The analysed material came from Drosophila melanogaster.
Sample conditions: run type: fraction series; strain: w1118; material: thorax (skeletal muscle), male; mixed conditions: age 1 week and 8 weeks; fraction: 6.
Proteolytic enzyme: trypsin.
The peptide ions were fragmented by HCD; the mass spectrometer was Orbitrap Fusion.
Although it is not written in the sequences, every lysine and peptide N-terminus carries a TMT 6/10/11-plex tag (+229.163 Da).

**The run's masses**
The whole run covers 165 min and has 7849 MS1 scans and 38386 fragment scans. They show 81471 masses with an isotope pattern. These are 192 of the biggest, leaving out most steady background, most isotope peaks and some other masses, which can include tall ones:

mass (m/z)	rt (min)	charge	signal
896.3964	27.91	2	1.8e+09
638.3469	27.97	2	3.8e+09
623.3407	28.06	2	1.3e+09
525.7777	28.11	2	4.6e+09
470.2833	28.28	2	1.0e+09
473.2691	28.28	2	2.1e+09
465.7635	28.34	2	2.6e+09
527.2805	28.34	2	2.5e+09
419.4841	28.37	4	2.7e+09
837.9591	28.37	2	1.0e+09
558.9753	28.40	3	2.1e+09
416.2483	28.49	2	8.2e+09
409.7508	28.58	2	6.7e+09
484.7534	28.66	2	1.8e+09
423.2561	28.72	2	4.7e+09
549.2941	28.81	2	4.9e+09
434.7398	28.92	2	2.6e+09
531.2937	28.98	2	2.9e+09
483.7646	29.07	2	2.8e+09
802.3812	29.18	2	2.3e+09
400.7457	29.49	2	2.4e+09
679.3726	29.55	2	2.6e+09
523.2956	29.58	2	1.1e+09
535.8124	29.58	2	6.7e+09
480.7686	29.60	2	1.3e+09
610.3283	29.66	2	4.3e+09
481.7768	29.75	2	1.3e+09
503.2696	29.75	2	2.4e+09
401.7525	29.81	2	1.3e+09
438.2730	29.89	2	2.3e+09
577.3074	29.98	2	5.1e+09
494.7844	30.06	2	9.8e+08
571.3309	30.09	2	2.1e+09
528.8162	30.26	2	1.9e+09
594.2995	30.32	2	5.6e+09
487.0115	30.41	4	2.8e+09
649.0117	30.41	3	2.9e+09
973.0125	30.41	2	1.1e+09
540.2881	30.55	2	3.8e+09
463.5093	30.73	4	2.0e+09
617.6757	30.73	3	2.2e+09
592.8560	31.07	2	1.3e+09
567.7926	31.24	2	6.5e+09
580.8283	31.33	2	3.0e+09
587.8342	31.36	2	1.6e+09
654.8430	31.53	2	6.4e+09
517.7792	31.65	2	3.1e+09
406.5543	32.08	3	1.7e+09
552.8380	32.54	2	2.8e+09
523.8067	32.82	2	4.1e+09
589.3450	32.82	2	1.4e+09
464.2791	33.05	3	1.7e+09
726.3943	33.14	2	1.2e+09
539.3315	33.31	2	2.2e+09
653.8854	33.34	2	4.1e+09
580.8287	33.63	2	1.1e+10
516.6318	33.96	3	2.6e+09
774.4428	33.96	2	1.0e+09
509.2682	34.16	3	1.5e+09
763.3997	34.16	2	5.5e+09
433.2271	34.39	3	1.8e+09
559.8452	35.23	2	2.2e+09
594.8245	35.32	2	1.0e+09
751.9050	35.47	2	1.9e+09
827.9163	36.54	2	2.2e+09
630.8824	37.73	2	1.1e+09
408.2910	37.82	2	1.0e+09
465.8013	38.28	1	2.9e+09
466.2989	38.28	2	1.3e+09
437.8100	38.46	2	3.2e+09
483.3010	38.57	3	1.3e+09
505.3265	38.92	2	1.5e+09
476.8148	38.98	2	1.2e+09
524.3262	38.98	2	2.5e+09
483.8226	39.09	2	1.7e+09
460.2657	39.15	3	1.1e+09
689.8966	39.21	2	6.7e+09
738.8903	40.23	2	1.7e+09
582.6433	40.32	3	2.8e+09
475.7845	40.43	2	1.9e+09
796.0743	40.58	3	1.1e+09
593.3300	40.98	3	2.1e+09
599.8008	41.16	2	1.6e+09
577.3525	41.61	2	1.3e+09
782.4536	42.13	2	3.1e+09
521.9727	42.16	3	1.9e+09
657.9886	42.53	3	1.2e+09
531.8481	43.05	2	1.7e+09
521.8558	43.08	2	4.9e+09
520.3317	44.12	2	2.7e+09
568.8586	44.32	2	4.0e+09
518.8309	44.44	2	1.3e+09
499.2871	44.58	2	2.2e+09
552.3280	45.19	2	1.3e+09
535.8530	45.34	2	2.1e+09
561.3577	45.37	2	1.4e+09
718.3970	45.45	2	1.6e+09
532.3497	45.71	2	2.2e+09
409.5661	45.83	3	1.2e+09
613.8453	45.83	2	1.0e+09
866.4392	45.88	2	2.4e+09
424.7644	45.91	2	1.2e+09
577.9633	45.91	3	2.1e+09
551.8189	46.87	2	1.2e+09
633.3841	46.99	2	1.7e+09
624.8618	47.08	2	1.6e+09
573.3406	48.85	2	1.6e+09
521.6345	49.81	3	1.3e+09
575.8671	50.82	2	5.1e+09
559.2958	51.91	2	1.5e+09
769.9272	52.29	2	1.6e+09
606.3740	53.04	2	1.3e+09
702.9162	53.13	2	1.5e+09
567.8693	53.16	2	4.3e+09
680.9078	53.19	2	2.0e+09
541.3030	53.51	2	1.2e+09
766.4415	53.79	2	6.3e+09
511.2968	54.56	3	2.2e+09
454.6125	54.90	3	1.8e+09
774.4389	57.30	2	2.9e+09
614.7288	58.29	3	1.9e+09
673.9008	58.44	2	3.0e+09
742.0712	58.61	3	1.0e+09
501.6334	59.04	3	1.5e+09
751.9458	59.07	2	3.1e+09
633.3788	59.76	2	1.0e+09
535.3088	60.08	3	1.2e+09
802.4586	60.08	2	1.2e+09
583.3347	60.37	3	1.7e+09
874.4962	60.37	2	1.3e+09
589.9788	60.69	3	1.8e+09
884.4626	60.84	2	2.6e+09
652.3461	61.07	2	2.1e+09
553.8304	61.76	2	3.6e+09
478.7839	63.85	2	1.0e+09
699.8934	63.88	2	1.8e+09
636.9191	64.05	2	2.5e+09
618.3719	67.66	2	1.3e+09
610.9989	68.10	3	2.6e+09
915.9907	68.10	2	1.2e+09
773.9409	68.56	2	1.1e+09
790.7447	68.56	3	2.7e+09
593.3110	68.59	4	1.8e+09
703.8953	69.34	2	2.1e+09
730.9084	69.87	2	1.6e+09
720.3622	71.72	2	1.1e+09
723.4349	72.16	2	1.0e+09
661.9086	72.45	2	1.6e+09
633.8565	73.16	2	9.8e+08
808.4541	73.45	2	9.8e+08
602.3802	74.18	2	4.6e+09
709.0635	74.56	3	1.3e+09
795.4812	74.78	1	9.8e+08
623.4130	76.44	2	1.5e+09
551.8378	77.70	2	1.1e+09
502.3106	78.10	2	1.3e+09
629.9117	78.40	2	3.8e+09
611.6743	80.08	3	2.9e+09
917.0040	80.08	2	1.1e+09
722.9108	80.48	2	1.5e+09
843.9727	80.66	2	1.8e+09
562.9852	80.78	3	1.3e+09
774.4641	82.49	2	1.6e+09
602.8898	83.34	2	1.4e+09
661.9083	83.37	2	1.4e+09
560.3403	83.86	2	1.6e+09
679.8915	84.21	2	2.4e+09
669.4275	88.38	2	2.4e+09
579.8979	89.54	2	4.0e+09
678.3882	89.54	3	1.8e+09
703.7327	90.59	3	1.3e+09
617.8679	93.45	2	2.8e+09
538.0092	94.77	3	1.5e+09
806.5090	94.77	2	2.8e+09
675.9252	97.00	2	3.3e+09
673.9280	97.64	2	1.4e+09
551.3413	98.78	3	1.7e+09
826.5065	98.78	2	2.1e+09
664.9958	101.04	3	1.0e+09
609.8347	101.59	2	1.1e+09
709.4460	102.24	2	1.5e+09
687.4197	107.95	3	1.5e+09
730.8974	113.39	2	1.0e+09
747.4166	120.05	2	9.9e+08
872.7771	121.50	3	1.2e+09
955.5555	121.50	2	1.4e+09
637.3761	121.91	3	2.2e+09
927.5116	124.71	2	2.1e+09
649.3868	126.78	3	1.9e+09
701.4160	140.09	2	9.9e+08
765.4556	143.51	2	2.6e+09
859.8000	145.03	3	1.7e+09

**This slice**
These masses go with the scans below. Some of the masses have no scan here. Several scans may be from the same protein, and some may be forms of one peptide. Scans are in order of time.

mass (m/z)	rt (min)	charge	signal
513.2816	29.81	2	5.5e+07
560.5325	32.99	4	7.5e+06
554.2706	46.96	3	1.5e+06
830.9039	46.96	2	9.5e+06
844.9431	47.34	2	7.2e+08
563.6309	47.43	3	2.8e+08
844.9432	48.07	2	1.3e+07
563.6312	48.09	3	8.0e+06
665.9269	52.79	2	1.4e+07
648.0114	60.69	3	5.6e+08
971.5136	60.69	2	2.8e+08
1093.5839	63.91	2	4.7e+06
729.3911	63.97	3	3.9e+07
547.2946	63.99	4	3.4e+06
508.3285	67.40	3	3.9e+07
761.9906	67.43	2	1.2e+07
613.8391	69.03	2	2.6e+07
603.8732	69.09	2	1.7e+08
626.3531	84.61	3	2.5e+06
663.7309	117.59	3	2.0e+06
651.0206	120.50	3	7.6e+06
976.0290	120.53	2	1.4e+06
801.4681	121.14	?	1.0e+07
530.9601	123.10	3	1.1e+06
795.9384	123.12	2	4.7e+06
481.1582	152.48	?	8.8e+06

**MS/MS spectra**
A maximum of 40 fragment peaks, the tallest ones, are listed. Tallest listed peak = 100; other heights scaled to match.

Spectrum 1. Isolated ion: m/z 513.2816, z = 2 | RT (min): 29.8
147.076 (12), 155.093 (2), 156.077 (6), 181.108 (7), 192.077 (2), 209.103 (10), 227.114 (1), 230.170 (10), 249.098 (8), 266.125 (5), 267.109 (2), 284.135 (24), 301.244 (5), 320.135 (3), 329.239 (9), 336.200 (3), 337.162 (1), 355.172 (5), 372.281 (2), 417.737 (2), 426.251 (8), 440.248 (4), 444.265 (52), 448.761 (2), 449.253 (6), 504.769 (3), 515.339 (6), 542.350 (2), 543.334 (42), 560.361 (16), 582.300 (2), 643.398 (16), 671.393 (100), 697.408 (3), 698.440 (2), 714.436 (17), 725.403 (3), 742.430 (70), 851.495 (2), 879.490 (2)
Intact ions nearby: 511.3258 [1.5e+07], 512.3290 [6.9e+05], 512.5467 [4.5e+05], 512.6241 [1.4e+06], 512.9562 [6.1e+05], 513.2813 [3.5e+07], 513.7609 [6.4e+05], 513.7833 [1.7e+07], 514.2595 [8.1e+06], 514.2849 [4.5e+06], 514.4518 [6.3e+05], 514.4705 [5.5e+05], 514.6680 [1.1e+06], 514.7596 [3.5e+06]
Call: VDVQAHQ
Estimated confidence: 0.99
Source protein: 6-phosphofructo 2-kinase/fructose 2,6-bisphosphatase long form (Pfrx, Q9VWH7)
Explained peaks: 147.076 (y1+), 181.108 (internal-AH-CO), 209.103 (internal-AH), 230.170 (whole tag), 266.125 (y2-H2O+), 267.109 (y2-NH3+), 284.135 (y2+), 301.244 (a1+), 329.239 (b1+), 337.162 (y3-H2O+), 355.172 (y3+), 426.251 (b2-H2O+), 440.248 (b6++), 444.265 (b2+), 504.769 (prec-NH3++), 515.339 (a3+), 543.334 (b3+), 582.300 (y5+), 643.398 (a4+), 671.393 (b4+), 714.436 (a5+), 725.403 (b5-NH3+), 742.430 (b5+), 851.495 (a6+), 879.490 (b6+)

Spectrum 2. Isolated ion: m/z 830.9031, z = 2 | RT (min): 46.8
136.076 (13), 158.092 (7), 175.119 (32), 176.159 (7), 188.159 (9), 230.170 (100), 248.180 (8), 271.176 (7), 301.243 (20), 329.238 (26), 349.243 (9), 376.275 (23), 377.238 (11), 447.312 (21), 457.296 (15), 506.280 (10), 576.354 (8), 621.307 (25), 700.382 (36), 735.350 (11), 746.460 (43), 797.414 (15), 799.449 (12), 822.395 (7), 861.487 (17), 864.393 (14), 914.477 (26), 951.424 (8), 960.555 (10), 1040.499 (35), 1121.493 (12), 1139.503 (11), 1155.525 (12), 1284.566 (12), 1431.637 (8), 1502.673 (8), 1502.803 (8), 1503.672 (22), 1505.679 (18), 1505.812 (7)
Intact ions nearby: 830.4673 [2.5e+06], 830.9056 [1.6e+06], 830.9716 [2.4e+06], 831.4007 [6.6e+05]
Call: FEDNESTSYALR
Estimated confidence: 0.99
Source protein: Glycogen [starch] synthase (Glys, Q9VFC8)
Explained peaks: 136.076 (imm(Y)), 158.092 (y1-NH3+), 175.119 (y1+), 230.170 (whole tag), 271.176 (y2-NH3+), 349.243 (a1+), 377.238 (b1+), 506.280 (b2+), 621.307 (b3+), 735.350 (b4+), 797.414 (y7+), 822.395 (prec-NH3++), 864.393 (b5+), 951.424 (b6+), 1040.499 (y9+), 1121.493 (b8-H2O+), 1139.503 (b8+), 1155.525 (y10+), 1284.566 (y11+)

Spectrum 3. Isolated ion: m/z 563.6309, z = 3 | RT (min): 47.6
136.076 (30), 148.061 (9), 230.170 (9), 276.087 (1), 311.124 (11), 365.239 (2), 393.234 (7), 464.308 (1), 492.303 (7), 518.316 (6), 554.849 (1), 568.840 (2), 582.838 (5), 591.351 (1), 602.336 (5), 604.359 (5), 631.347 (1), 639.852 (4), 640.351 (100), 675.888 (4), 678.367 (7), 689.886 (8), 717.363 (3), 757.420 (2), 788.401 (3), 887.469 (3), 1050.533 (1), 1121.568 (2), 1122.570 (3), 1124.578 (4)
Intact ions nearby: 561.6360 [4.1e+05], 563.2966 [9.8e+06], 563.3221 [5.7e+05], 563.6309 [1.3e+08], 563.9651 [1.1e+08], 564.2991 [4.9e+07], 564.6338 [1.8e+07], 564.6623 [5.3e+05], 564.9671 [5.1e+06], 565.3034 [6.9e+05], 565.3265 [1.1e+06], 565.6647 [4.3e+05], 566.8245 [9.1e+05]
Call: YVADKEDVYE
Estimated confidence: 0.99
Source protein: Acyl carrier protein, mitochondrial (ND-ACP, Q94519)
Explained peaks: 136.076 (imm(Y)), 148.061 (y1+), 230.170 (whole tag), 311.124 (y2+), 365.239 (a1+), 393.234 (b1+), 464.308 (a2+), 492.303 (b2+), 518.316 (b5++), 582.838 (b6++), 602.336 (internal-DKE), 631.347 (b7-H2O++), 640.351 (b7++), 678.367 (b4+), 689.886 (b8++), 717.363 (internal-DKED)

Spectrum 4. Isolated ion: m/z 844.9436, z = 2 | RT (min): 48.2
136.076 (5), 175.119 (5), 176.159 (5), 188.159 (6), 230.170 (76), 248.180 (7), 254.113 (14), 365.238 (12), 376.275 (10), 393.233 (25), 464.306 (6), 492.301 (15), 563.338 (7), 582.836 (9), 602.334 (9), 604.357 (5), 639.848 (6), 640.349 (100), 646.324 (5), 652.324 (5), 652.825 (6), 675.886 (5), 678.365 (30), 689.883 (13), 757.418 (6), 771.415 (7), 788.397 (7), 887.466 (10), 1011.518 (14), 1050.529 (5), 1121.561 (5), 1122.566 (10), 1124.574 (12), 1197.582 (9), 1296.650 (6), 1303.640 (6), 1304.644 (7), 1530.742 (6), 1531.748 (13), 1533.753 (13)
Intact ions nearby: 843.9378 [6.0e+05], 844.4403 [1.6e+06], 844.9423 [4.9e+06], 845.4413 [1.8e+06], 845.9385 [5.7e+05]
Same neutral mass as scan 3, in a different charge state. The peaks in common include that scan's b1+, b2+, b4+, b6++, b7++ and b8++.
Call: YVADKEDVYE
Estimated confidence: 0.99
Source protein: Acyl carrier protein, mitochondrial (ND-ACP, Q94519)
Explained peaks: 136.076 (imm(Y)), 230.170 (whole tag), 365.238 (a1+), 393.233 (b1+), 464.306 (a2+), 492.301 (b2+), 563.338 (b3+), 582.836 (b6++), 602.334 (internal-DKE), 640.349 (b7++), 678.365 (b4+), 689.883 (b8++), 771.415 (b9++), 1011.518 (y6+), 1197.582 (y8+), 1296.650 (y9+)

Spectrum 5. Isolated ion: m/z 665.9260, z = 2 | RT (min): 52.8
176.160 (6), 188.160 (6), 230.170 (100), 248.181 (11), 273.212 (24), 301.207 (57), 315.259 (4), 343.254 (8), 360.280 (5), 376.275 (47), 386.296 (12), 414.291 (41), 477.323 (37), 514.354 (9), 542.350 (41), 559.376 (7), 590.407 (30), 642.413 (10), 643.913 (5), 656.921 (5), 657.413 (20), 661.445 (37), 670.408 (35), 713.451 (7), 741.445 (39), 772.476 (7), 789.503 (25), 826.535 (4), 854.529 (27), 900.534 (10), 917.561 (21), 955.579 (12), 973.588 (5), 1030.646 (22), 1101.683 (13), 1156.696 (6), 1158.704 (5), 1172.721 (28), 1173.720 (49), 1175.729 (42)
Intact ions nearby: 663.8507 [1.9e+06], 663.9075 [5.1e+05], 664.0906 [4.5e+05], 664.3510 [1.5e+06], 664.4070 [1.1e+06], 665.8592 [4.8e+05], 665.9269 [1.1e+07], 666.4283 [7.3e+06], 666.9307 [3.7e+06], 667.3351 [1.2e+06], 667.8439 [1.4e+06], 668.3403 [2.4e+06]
Call: ALQQALTK
Estimated confidence: 0.99
Source protein: Pre-mRNA-processing factor 39 (Prp39, Q7KRW8)
Explained peaks: 230.170 (whole tag), 273.212 (a1+), 301.207 (b1+), 376.275 (y1+), 386.296 (a2+), 414.291 (b2+), 477.323 (y2+), 514.354 (a3+), 542.350 (b3+), 590.407 (y3+), 642.413 (a4+), 656.921 (prec-H2O++), 657.413 (prec-NH3++), 661.445 (y4+), 670.408 (b4+), 713.451 (a5+), 741.445 (b5+), 772.476 (y5-NH3+), 789.503 (y5+), 826.535 (a6+), 854.529 (b6+), 900.534 (y6-NH3+), 917.561 (y6+), 955.579 (b7+), 1030.646 (y7+)

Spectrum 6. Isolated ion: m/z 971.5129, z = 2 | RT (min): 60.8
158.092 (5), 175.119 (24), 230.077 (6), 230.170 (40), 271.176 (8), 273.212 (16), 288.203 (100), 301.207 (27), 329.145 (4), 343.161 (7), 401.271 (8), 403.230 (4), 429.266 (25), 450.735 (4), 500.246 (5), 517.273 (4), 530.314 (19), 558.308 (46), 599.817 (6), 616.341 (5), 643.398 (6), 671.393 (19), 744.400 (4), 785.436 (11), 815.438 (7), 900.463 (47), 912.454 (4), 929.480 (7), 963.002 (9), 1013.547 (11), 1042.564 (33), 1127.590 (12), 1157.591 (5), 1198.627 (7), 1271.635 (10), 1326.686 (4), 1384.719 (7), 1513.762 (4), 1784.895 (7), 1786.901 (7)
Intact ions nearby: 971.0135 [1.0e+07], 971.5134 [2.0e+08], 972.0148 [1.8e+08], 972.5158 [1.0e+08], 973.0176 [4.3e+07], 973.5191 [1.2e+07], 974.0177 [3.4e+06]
Call: AQEINDLNAQVNDLR
Estimated confidence: 0.99
Source protein: Isoform 7 of Troponin I (wupA, P36188-8)
Explained peaks: 158.092 (y1-NH3+), 175.119 (y1+), 230.077 (internal-ND), 230.170 (whole tag), 271.176 (y2-NH3+), 273.212 (a1+), 288.203 (y2+), 301.207 (b1+), 329.145 (internal-VND), 343.161 (internal-IND), 401.271 (a2+), 403.230 (y3+), 429.266 (b2+), 500.246 (y4-NH3+), 517.273 (y4+), 530.314 (a3+), 558.308 (b3+), 616.341 (y5+), 643.398 (a4+), 671.393 (b4+), 744.400 (y6+), 785.436 (b5+), 815.438 (y7+), 900.463 (b6+), 912.454 (y8-NH3+), 929.480 (y8+), 963.002 (prec-NH3++), 1013.547 (b7+), 1042.564 (y9+), 1127.590 (b8+), 1157.591 (y10+), 1198.627 (b9+), 1271.635 (y11+), 1326.686 (b10+), 1384.719 (y12+), 1513.762 (y13+)

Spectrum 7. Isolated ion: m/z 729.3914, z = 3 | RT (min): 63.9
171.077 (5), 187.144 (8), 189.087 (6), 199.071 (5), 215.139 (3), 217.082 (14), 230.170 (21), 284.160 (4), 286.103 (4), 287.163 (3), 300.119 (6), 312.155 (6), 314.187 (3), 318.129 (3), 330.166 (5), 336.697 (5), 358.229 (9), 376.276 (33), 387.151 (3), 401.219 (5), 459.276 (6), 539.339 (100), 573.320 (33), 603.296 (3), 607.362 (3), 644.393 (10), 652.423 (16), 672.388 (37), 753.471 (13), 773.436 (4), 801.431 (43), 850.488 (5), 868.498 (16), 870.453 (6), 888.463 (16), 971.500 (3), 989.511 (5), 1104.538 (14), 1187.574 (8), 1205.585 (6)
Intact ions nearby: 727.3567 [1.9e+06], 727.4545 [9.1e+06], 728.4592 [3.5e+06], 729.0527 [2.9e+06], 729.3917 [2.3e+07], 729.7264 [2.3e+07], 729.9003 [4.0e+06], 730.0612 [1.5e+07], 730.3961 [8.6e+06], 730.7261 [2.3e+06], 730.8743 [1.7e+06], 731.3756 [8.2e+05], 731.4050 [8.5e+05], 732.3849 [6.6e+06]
Call: QTNVESTDTLDTIYK
Estimated confidence: 0.99
Source protein: 10-formyltetrahydrofolate dehydrogenase (CG8665, Q6NNU7)
Explained peaks: 171.077 (internal-ST-H2O), 187.144 (internal-TL-CO), 189.087 (internal-ST), 199.071 (internal-ES-H2O), 215.139 (internal-TL), 217.082 (internal-ES), 230.170 (whole tag), 300.119 (internal-EST-H2O), 312.155 (internal-DTL-H2O), 318.129 (internal-EST), 330.166 (internal-DTL), 358.229 (b1+), 376.276 (y1+), 459.276 (b2+), 539.339 (y2+), 573.320 (b3+), 644.393 (a4+), 652.423 (y3+), 672.388 (b4+), 753.471 (y4+), 773.436 (a5+), 801.431 (b5+), 850.488 (y5-H2O+), 868.498 (y5+), 870.453 (b6-H2O+), 888.463 (b6+), 971.500 (b7-H2O+), 989.511 (b7+), 1104.538 (b8+), 1187.574 (b9-H2O+), 1205.585 (b9+)

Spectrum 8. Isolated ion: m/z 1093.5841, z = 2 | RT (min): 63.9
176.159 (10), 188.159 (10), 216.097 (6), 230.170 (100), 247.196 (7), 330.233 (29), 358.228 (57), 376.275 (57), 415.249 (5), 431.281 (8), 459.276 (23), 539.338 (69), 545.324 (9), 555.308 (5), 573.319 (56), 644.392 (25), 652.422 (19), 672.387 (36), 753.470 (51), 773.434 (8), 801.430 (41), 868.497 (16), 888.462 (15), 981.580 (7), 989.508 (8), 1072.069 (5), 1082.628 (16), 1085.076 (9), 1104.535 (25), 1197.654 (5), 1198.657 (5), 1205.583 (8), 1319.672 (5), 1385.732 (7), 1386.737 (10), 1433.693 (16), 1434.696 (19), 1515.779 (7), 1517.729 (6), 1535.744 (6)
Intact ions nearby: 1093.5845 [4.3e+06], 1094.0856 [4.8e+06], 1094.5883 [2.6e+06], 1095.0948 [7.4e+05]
Same neutral mass as scan 7, at another charge and at about the same time. Recurring here: scan 7's b7+, b8+, b9+, y1+, y2+, y3+, y4+ and y5+.
Call: QTNVESTDTLDTIYK
Estimated confidence: 0.99
Source protein: 10-formyltetrahydrofolate dehydrogenase (CG8665, Q6NNU7)
Explained peaks: 216.097 (internal-TN), 230.170 (whole tag), 330.233 (a1+), 358.228 (b1+), 376.275 (y1+), 431.281 (a2+), 459.276 (b2+), 539.338 (y2+), 545.324 (a3+), 555.308 (b3-H2O+), 573.319 (b3+), 644.392 (a4+), 652.422 (y3+), 672.387 (b4+), 753.470 (y4+), 773.434 (a5+), 801.430 (b5+), 868.497 (y5+), 888.462 (b6+), 981.580 (y6+), 989.508 (b7+), 1082.628 (y7+), 1085.076 (prec-NH3++), 1104.535 (b8+), 1197.654 (y8+), 1198.657 (y8+ isotope), 1205.583 (b9+), 1385.732 (y10+), 1386.737 (y10+ isotope), 1433.693 (b11+), 1434.696 (b11+ isotope)

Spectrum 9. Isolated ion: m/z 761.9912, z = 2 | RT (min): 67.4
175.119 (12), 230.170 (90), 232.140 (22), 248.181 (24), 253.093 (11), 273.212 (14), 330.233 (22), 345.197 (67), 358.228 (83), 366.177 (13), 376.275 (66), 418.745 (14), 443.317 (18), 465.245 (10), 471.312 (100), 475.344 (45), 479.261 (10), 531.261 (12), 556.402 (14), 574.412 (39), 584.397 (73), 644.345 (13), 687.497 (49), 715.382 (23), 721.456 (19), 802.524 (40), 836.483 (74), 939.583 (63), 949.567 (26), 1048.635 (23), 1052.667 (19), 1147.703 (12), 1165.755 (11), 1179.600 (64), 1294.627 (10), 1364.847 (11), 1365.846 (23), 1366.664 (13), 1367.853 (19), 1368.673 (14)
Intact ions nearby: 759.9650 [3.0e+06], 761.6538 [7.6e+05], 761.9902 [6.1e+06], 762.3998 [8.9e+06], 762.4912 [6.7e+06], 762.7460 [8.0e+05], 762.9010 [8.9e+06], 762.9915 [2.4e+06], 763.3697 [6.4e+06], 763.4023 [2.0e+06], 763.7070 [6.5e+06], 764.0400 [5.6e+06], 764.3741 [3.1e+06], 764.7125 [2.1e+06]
Call: QLIHDIVVK
Estimated confidence: 0.99
Source protein: 6-phosphofructo 2-kinase/fructose 2,6-bisphosphatase long form (Pfrx, Q9VWH7)
Explained peaks: 230.170 (whole tag), 253.093 (internal-HD), 330.233 (a1+), 358.228 (b1+), 366.177 (internal-IHD), 376.275 (y1+), 418.745 (b5++), 443.317 (a2+), 465.245 (internal-HDIV), 471.312 (b2+), 475.344 (y2+), 479.261 (internal-LIHD), 556.402 (a3+), 574.412 (y3+), 584.397 (b3+), 687.497 (y4+), 721.456 (b4+), 802.524 (y5+), 836.483 (b5+), 939.583 (y6+), 949.567 (b6+), 1048.635 (b7+), 1052.667 (y7+), 1147.703 (b8+), 1165.755 (y8+)

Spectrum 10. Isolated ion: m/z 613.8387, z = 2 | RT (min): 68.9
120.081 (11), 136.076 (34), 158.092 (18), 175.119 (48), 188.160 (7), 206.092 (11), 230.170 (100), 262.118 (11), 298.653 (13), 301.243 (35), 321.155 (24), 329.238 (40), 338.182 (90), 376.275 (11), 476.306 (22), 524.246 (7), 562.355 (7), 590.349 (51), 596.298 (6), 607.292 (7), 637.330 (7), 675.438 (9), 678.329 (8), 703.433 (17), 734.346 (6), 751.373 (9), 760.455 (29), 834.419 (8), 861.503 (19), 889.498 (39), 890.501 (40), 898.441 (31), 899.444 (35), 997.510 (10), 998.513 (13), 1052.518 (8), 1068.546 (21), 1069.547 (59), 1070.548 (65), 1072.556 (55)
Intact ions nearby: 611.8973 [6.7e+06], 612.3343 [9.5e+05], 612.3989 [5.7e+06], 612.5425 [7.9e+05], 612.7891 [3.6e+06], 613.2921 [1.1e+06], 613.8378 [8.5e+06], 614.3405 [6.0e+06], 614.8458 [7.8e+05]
Call: VFNLGEYR
Estimated confidence: 0.99
Source protein: 6-phosphofructo 2-kinase/fructose 2,6-bisphosphatase long form (Pfrx, Q9VWH7)
Explained peaks: 120.081 (imm(F)), 136.076 (imm(Y)), 158.092 (y1-NH3+), 175.119 (y1+), 230.170 (whole tag), 262.118 (internal-FN), 301.243 (a1+), 321.155 (y2-NH3+), 329.238 (b1+), 338.182 (y2+), 476.306 (b2+), 524.246 (y4+), 562.355 (a3+), 590.349 (b3+), 637.330 (y5+), 675.438 (a4+), 703.433 (b4+), 734.346 (y6-NH3+), 751.373 (y6+), 760.455 (b5+), 861.503 (a6+), 889.498 (b6+), 890.501 (b6+ isotope), 898.441 (y7+), 899.444 (y7+ isotope)

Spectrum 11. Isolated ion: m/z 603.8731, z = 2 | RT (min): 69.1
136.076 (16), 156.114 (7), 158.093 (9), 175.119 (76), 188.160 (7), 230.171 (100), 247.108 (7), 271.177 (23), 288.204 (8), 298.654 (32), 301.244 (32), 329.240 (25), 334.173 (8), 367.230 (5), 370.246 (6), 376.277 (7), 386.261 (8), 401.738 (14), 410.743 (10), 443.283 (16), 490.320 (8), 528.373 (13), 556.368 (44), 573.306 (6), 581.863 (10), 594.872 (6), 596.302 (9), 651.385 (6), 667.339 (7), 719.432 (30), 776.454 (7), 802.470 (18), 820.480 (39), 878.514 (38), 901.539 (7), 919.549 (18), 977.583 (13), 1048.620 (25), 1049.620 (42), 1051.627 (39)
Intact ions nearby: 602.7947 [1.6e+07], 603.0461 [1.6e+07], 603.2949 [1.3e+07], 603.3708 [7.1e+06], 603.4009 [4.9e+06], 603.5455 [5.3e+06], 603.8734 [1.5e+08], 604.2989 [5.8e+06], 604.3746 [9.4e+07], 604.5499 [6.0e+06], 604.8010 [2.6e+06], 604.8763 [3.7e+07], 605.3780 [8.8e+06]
Call: VGGIYTVIR
Estimated confidence: 0.99
Source protein: Glycogen [starch] synthase (Glys, Q9VFC8)
Explained peaks: 136.076 (imm(Y)), 158.093 (y1-NH3+), 175.119 (y1+), 230.171 (whole tag), 271.177 (y2-NH3+), 288.204 (y2+), 301.244 (a1+), 329.240 (b1+), 370.246 (y3-NH3+), 386.261 (b2+), 443.283 (b3+), 528.373 (a4+), 556.368 (b4+), 594.872 (prec-H2O++), 651.385 (y5+), 719.432 (b5+), 802.470 (b6-H2O+), 820.480 (b6+), 878.514 (y8+), 901.539 (b7-H2O+), 919.549 (b7+)

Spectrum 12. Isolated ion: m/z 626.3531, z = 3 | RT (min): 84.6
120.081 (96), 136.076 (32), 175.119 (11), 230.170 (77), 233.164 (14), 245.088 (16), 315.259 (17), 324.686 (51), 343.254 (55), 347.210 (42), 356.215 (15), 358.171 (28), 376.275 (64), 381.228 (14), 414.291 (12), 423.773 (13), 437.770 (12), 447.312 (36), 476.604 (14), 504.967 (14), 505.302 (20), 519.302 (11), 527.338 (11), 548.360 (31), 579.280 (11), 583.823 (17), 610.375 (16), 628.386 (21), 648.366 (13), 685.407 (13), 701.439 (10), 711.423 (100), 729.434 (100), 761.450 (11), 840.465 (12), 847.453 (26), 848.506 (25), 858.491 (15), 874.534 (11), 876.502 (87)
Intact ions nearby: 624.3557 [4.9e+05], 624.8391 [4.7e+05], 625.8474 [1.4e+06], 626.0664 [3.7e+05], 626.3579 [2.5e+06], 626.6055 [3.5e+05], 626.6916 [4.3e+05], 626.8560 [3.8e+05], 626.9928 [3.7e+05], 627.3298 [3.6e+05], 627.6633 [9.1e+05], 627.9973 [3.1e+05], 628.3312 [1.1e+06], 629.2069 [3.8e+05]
Call: RFDLIYEYTAK
Estimated confidence: 0.90
Source protein: Aquarius (aqrs, Q9VAT7)
Explained peaks: 120.081 (imm(F)), 136.076 (imm(Y)), 230.170 (whole tag), 324.686 (b3++), 347.210 (y4-H2O++), 356.215 (y4++), 376.275 (y1+), 381.228 (b4++), 437.770 (b5++), 447.312 (y2+), 519.302 (b6++), 548.360 (y3+), 583.823 (b7++), 648.366 (b3+), 711.423 (y4+), 761.450 (b4+), 840.465 (y5+), 874.534 (b5+)

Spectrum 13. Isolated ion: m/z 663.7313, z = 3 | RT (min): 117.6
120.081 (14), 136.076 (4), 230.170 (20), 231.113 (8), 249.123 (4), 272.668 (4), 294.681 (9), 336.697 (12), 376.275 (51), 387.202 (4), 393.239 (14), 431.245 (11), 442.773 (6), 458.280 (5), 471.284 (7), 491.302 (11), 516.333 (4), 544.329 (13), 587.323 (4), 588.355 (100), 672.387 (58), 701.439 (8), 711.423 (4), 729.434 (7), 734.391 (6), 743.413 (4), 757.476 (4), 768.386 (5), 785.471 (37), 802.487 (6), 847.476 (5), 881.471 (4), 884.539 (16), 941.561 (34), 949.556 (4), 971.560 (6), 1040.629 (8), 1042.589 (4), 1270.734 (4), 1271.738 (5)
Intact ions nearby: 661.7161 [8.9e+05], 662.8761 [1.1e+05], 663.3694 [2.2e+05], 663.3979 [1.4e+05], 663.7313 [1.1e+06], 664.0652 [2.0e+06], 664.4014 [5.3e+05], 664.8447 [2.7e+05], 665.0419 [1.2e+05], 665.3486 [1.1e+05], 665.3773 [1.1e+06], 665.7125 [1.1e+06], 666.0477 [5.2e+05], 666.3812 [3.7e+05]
Call: SNIQIVGVFTIPDK
Estimated confidence: 0.99
Source protein: 10-formyltetrahydrofolate dehydrogenase (CG8665, Q6NNU7)
Explained peaks: 120.081 (imm(F)), 230.170 (whole tag), 231.113 (internal-FT-H2O), 249.123 (internal-FT), 294.681 (y3++), 376.275 (y1+), 431.245 (b2+), 491.302 (y2+), 516.333 (a3+), 544.329 (b3+), 588.355 (y3+), 672.387 (b4+), 701.439 (y4+), 757.476 (a5+), 785.471 (b5+), 802.487 (y5+), 884.539 (b6+), 941.561 (b7+), 949.556 (y6+), 1040.629 (b8+), 1270.734 (b10-H2O+), 1271.738 (b10-H2O+ isotope)

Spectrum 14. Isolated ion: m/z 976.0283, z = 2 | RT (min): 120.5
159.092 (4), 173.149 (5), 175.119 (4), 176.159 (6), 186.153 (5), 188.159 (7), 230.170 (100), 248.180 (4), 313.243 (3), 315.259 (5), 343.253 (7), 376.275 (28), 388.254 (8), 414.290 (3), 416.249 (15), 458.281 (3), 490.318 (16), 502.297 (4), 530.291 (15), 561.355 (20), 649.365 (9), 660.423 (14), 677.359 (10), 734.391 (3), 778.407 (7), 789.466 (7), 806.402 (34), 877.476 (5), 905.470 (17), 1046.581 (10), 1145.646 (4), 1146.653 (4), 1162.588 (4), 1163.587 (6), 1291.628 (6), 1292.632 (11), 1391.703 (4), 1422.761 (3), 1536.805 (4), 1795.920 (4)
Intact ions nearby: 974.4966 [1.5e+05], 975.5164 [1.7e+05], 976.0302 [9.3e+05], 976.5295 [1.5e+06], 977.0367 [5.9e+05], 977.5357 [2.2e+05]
Call: WNFEVAWEVANK
Estimated confidence: 0.99
Source protein: Glycogen [starch] synthase (Glys, Q9VFC8)
Explained peaks: 159.092 (imm(W)), 230.170 (whole tag), 376.275 (y1+), 388.254 (a1+), 416.249 (b1+), 490.318 (y2+), 502.297 (a2+), 530.291 (b2+), 561.355 (y3+), 649.365 (a3+), 660.423 (y4+), 677.359 (b3+), 778.407 (a4+), 789.466 (y5+), 806.402 (b4+), 877.476 (a5+), 905.470 (b5+), 1046.581 (y7+), 1145.646 (y8+), 1146.653 (y8+ isotope), 1162.588 (b7+), 1163.587 (b7+ isotope), 1291.628 (b8+)

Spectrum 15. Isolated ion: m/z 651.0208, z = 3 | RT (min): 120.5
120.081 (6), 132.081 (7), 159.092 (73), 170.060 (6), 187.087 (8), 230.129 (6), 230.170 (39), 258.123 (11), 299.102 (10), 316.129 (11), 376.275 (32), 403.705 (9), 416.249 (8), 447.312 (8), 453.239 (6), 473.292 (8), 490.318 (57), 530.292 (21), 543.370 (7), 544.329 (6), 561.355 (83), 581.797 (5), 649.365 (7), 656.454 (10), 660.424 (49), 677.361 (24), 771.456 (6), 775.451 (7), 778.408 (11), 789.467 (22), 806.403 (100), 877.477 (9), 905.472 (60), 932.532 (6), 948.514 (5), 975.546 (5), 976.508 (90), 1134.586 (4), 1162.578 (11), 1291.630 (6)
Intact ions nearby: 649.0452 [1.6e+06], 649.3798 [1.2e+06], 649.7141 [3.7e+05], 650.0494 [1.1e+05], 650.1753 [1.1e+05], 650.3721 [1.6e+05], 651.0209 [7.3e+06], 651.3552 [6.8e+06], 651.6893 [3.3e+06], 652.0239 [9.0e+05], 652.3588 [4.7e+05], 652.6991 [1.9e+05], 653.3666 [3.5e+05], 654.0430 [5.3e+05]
Same neutral mass as scan 14, in a different charge state and at about the same time. Shared peaks include scan 14's b5+, b7+, b8+, y1+, y2+, y3+, y4+ and y5+.
Call: WNFEVAWEVANK
Estimated confidence: 0.99
Source protein: Glycogen [starch] synthase (Glys, Q9VFC8)
Explained peaks: 120.081 (imm(F)), 159.092 (imm(W)), 230.129 (internal-AW-CO), 230.170 (whole tag), 258.123 (internal-AW), 316.129 (internal-WE), 376.275 (y1+), 416.249 (b1+), 473.292 (y2-NH3+), 490.318 (y2+), 530.292 (b2+), 544.329 (y3-NH3+), 561.355 (y3+), 649.365 (a3+), 660.424 (y4+), 677.361 (b3+), 771.456 (y5-H2O+), 778.408 (a4+), 789.467 (y5+), 806.403 (b4+), 877.477 (a5+), 905.472 (b5+), 948.514 (a6+), 975.546 (y6+), 976.508 (b6+), 1134.586 (a7+), 1162.578 (b7+), 1291.630 (b8+)

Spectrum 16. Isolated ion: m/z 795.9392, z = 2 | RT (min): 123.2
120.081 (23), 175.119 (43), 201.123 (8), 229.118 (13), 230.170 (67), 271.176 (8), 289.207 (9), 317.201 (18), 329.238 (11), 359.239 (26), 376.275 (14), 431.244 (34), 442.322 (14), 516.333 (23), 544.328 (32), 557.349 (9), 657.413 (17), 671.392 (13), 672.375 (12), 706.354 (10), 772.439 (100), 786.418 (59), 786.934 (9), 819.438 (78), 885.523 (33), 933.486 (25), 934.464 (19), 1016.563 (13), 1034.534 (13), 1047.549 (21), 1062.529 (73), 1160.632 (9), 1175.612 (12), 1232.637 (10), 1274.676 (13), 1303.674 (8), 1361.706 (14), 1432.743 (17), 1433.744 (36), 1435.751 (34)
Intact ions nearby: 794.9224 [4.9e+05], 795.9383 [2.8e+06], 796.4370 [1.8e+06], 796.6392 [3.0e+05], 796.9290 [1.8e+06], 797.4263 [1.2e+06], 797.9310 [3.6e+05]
Call: SNILDIMSEAIR
Estimated confidence: 0.99
Source protein: polyribonucleotide nucleotidyltransferase (PNPase, Q5U1D1)
Explained peaks: 175.119 (y1+), 201.123 (internal-LD-CO), 229.118 (internal-LD), 230.170 (whole tag), 271.176 (y2-NH3+), 289.207 (a1+), 317.201 (b1+), 359.239 (y3+), 431.244 (b2+), 516.333 (a3+), 544.328 (b3+), 657.413 (b4+), 706.354 (y6+), 772.439 (b5+), 786.934 (prec-H2O++), 819.438 (y7+), 885.523 (b6+), 934.464 (y8+), 1016.563 (b7+), 1047.549 (y9+), 1160.632 (y10+), 1232.637 (b9+), 1274.676 (y11+), 1303.674 (b10+)

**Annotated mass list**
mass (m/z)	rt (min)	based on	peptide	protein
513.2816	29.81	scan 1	VDVQAHQ	Pfrx
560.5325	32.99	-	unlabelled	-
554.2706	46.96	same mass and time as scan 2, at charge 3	FEDNESTSYALR	Glys
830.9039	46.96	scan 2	FEDNESTSYALR	Glys
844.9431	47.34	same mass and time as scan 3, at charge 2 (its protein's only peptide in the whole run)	YVADKEDVYE	ND-ACP (rests on one peptide)
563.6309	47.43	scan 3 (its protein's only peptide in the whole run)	YVADKEDVYE	ND-ACP (rests on one peptide)
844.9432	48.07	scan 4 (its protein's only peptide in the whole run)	YVADKEDVYE	ND-ACP (rests on one peptide)
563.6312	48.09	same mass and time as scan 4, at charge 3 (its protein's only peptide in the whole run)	YVADKEDVYE	ND-ACP (rests on one peptide)
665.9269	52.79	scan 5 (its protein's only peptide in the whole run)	ALQQALTK	Prp39 (rests on one peptide)
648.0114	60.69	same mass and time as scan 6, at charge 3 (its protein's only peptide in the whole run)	AQEINDLNAQVNDLR	wupA (rests on one peptide)
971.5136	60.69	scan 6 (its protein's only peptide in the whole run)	AQEINDLNAQVNDLR	wupA (rests on one peptide)
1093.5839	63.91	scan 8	QTNVESTDTLDTIYK	10-formyltetrahydrofolate dehydrogenase (Q6NNU7)
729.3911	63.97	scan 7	QTNVESTDTLDTIYK	10-formyltetrahydrofolate dehydrogenase (Q6NNU7)
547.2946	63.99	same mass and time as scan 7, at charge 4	QTNVESTDTLDTIYK	10-formyltetrahydrofolate dehydrogenase (Q6NNU7)
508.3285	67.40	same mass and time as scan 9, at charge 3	QLIHDIVVK	Pfrx
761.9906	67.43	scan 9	QLIHDIVVK	Pfrx
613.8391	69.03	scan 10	VFNLGEYR	Pfrx
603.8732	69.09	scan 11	VGGIYTVIR	Glys
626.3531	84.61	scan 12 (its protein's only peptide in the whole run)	RFDLIYEYTAK	aqrs (rests on one peptide)
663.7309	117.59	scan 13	SNIQIVGVFTIPDK	10-formyltetrahydrofolate dehydrogenase (Q6NNU7)
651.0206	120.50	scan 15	WNFEVAWEVANK	Glys
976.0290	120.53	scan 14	WNFEVAWEVANK	Glys
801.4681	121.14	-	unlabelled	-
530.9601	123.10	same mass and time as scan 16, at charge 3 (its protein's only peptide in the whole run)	SNILDIMSEAIR	PNPase (rests on one peptide)
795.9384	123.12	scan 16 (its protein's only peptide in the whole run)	SNILDIMSEAIR	PNPase (rests on one peptide)
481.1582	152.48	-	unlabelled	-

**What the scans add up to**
- Scans 1, 9 and 10: 3 peptides of 6-phosphofructo 2-kinase/fructose 2,6-bisphosphatase long form (Pfrx, Q9VWH7). These scans cover residues 287-294, 354-362 and 710-716 of its 716 residues.
- Scans 2, 11, 14 and 15: 3 peptides of Glycogen [starch] synthase (Glys, Q9VFC8). These scans cover residues 9-20 and 50-70 of its 709 residues.
- Scans 7, 8 and 13: 2 peptides of 10-formyltetrahydrofolate dehydrogenase (CG8665, Q6NNU7). These scans cover residues 27-40 and 156-170 of its 913 residues.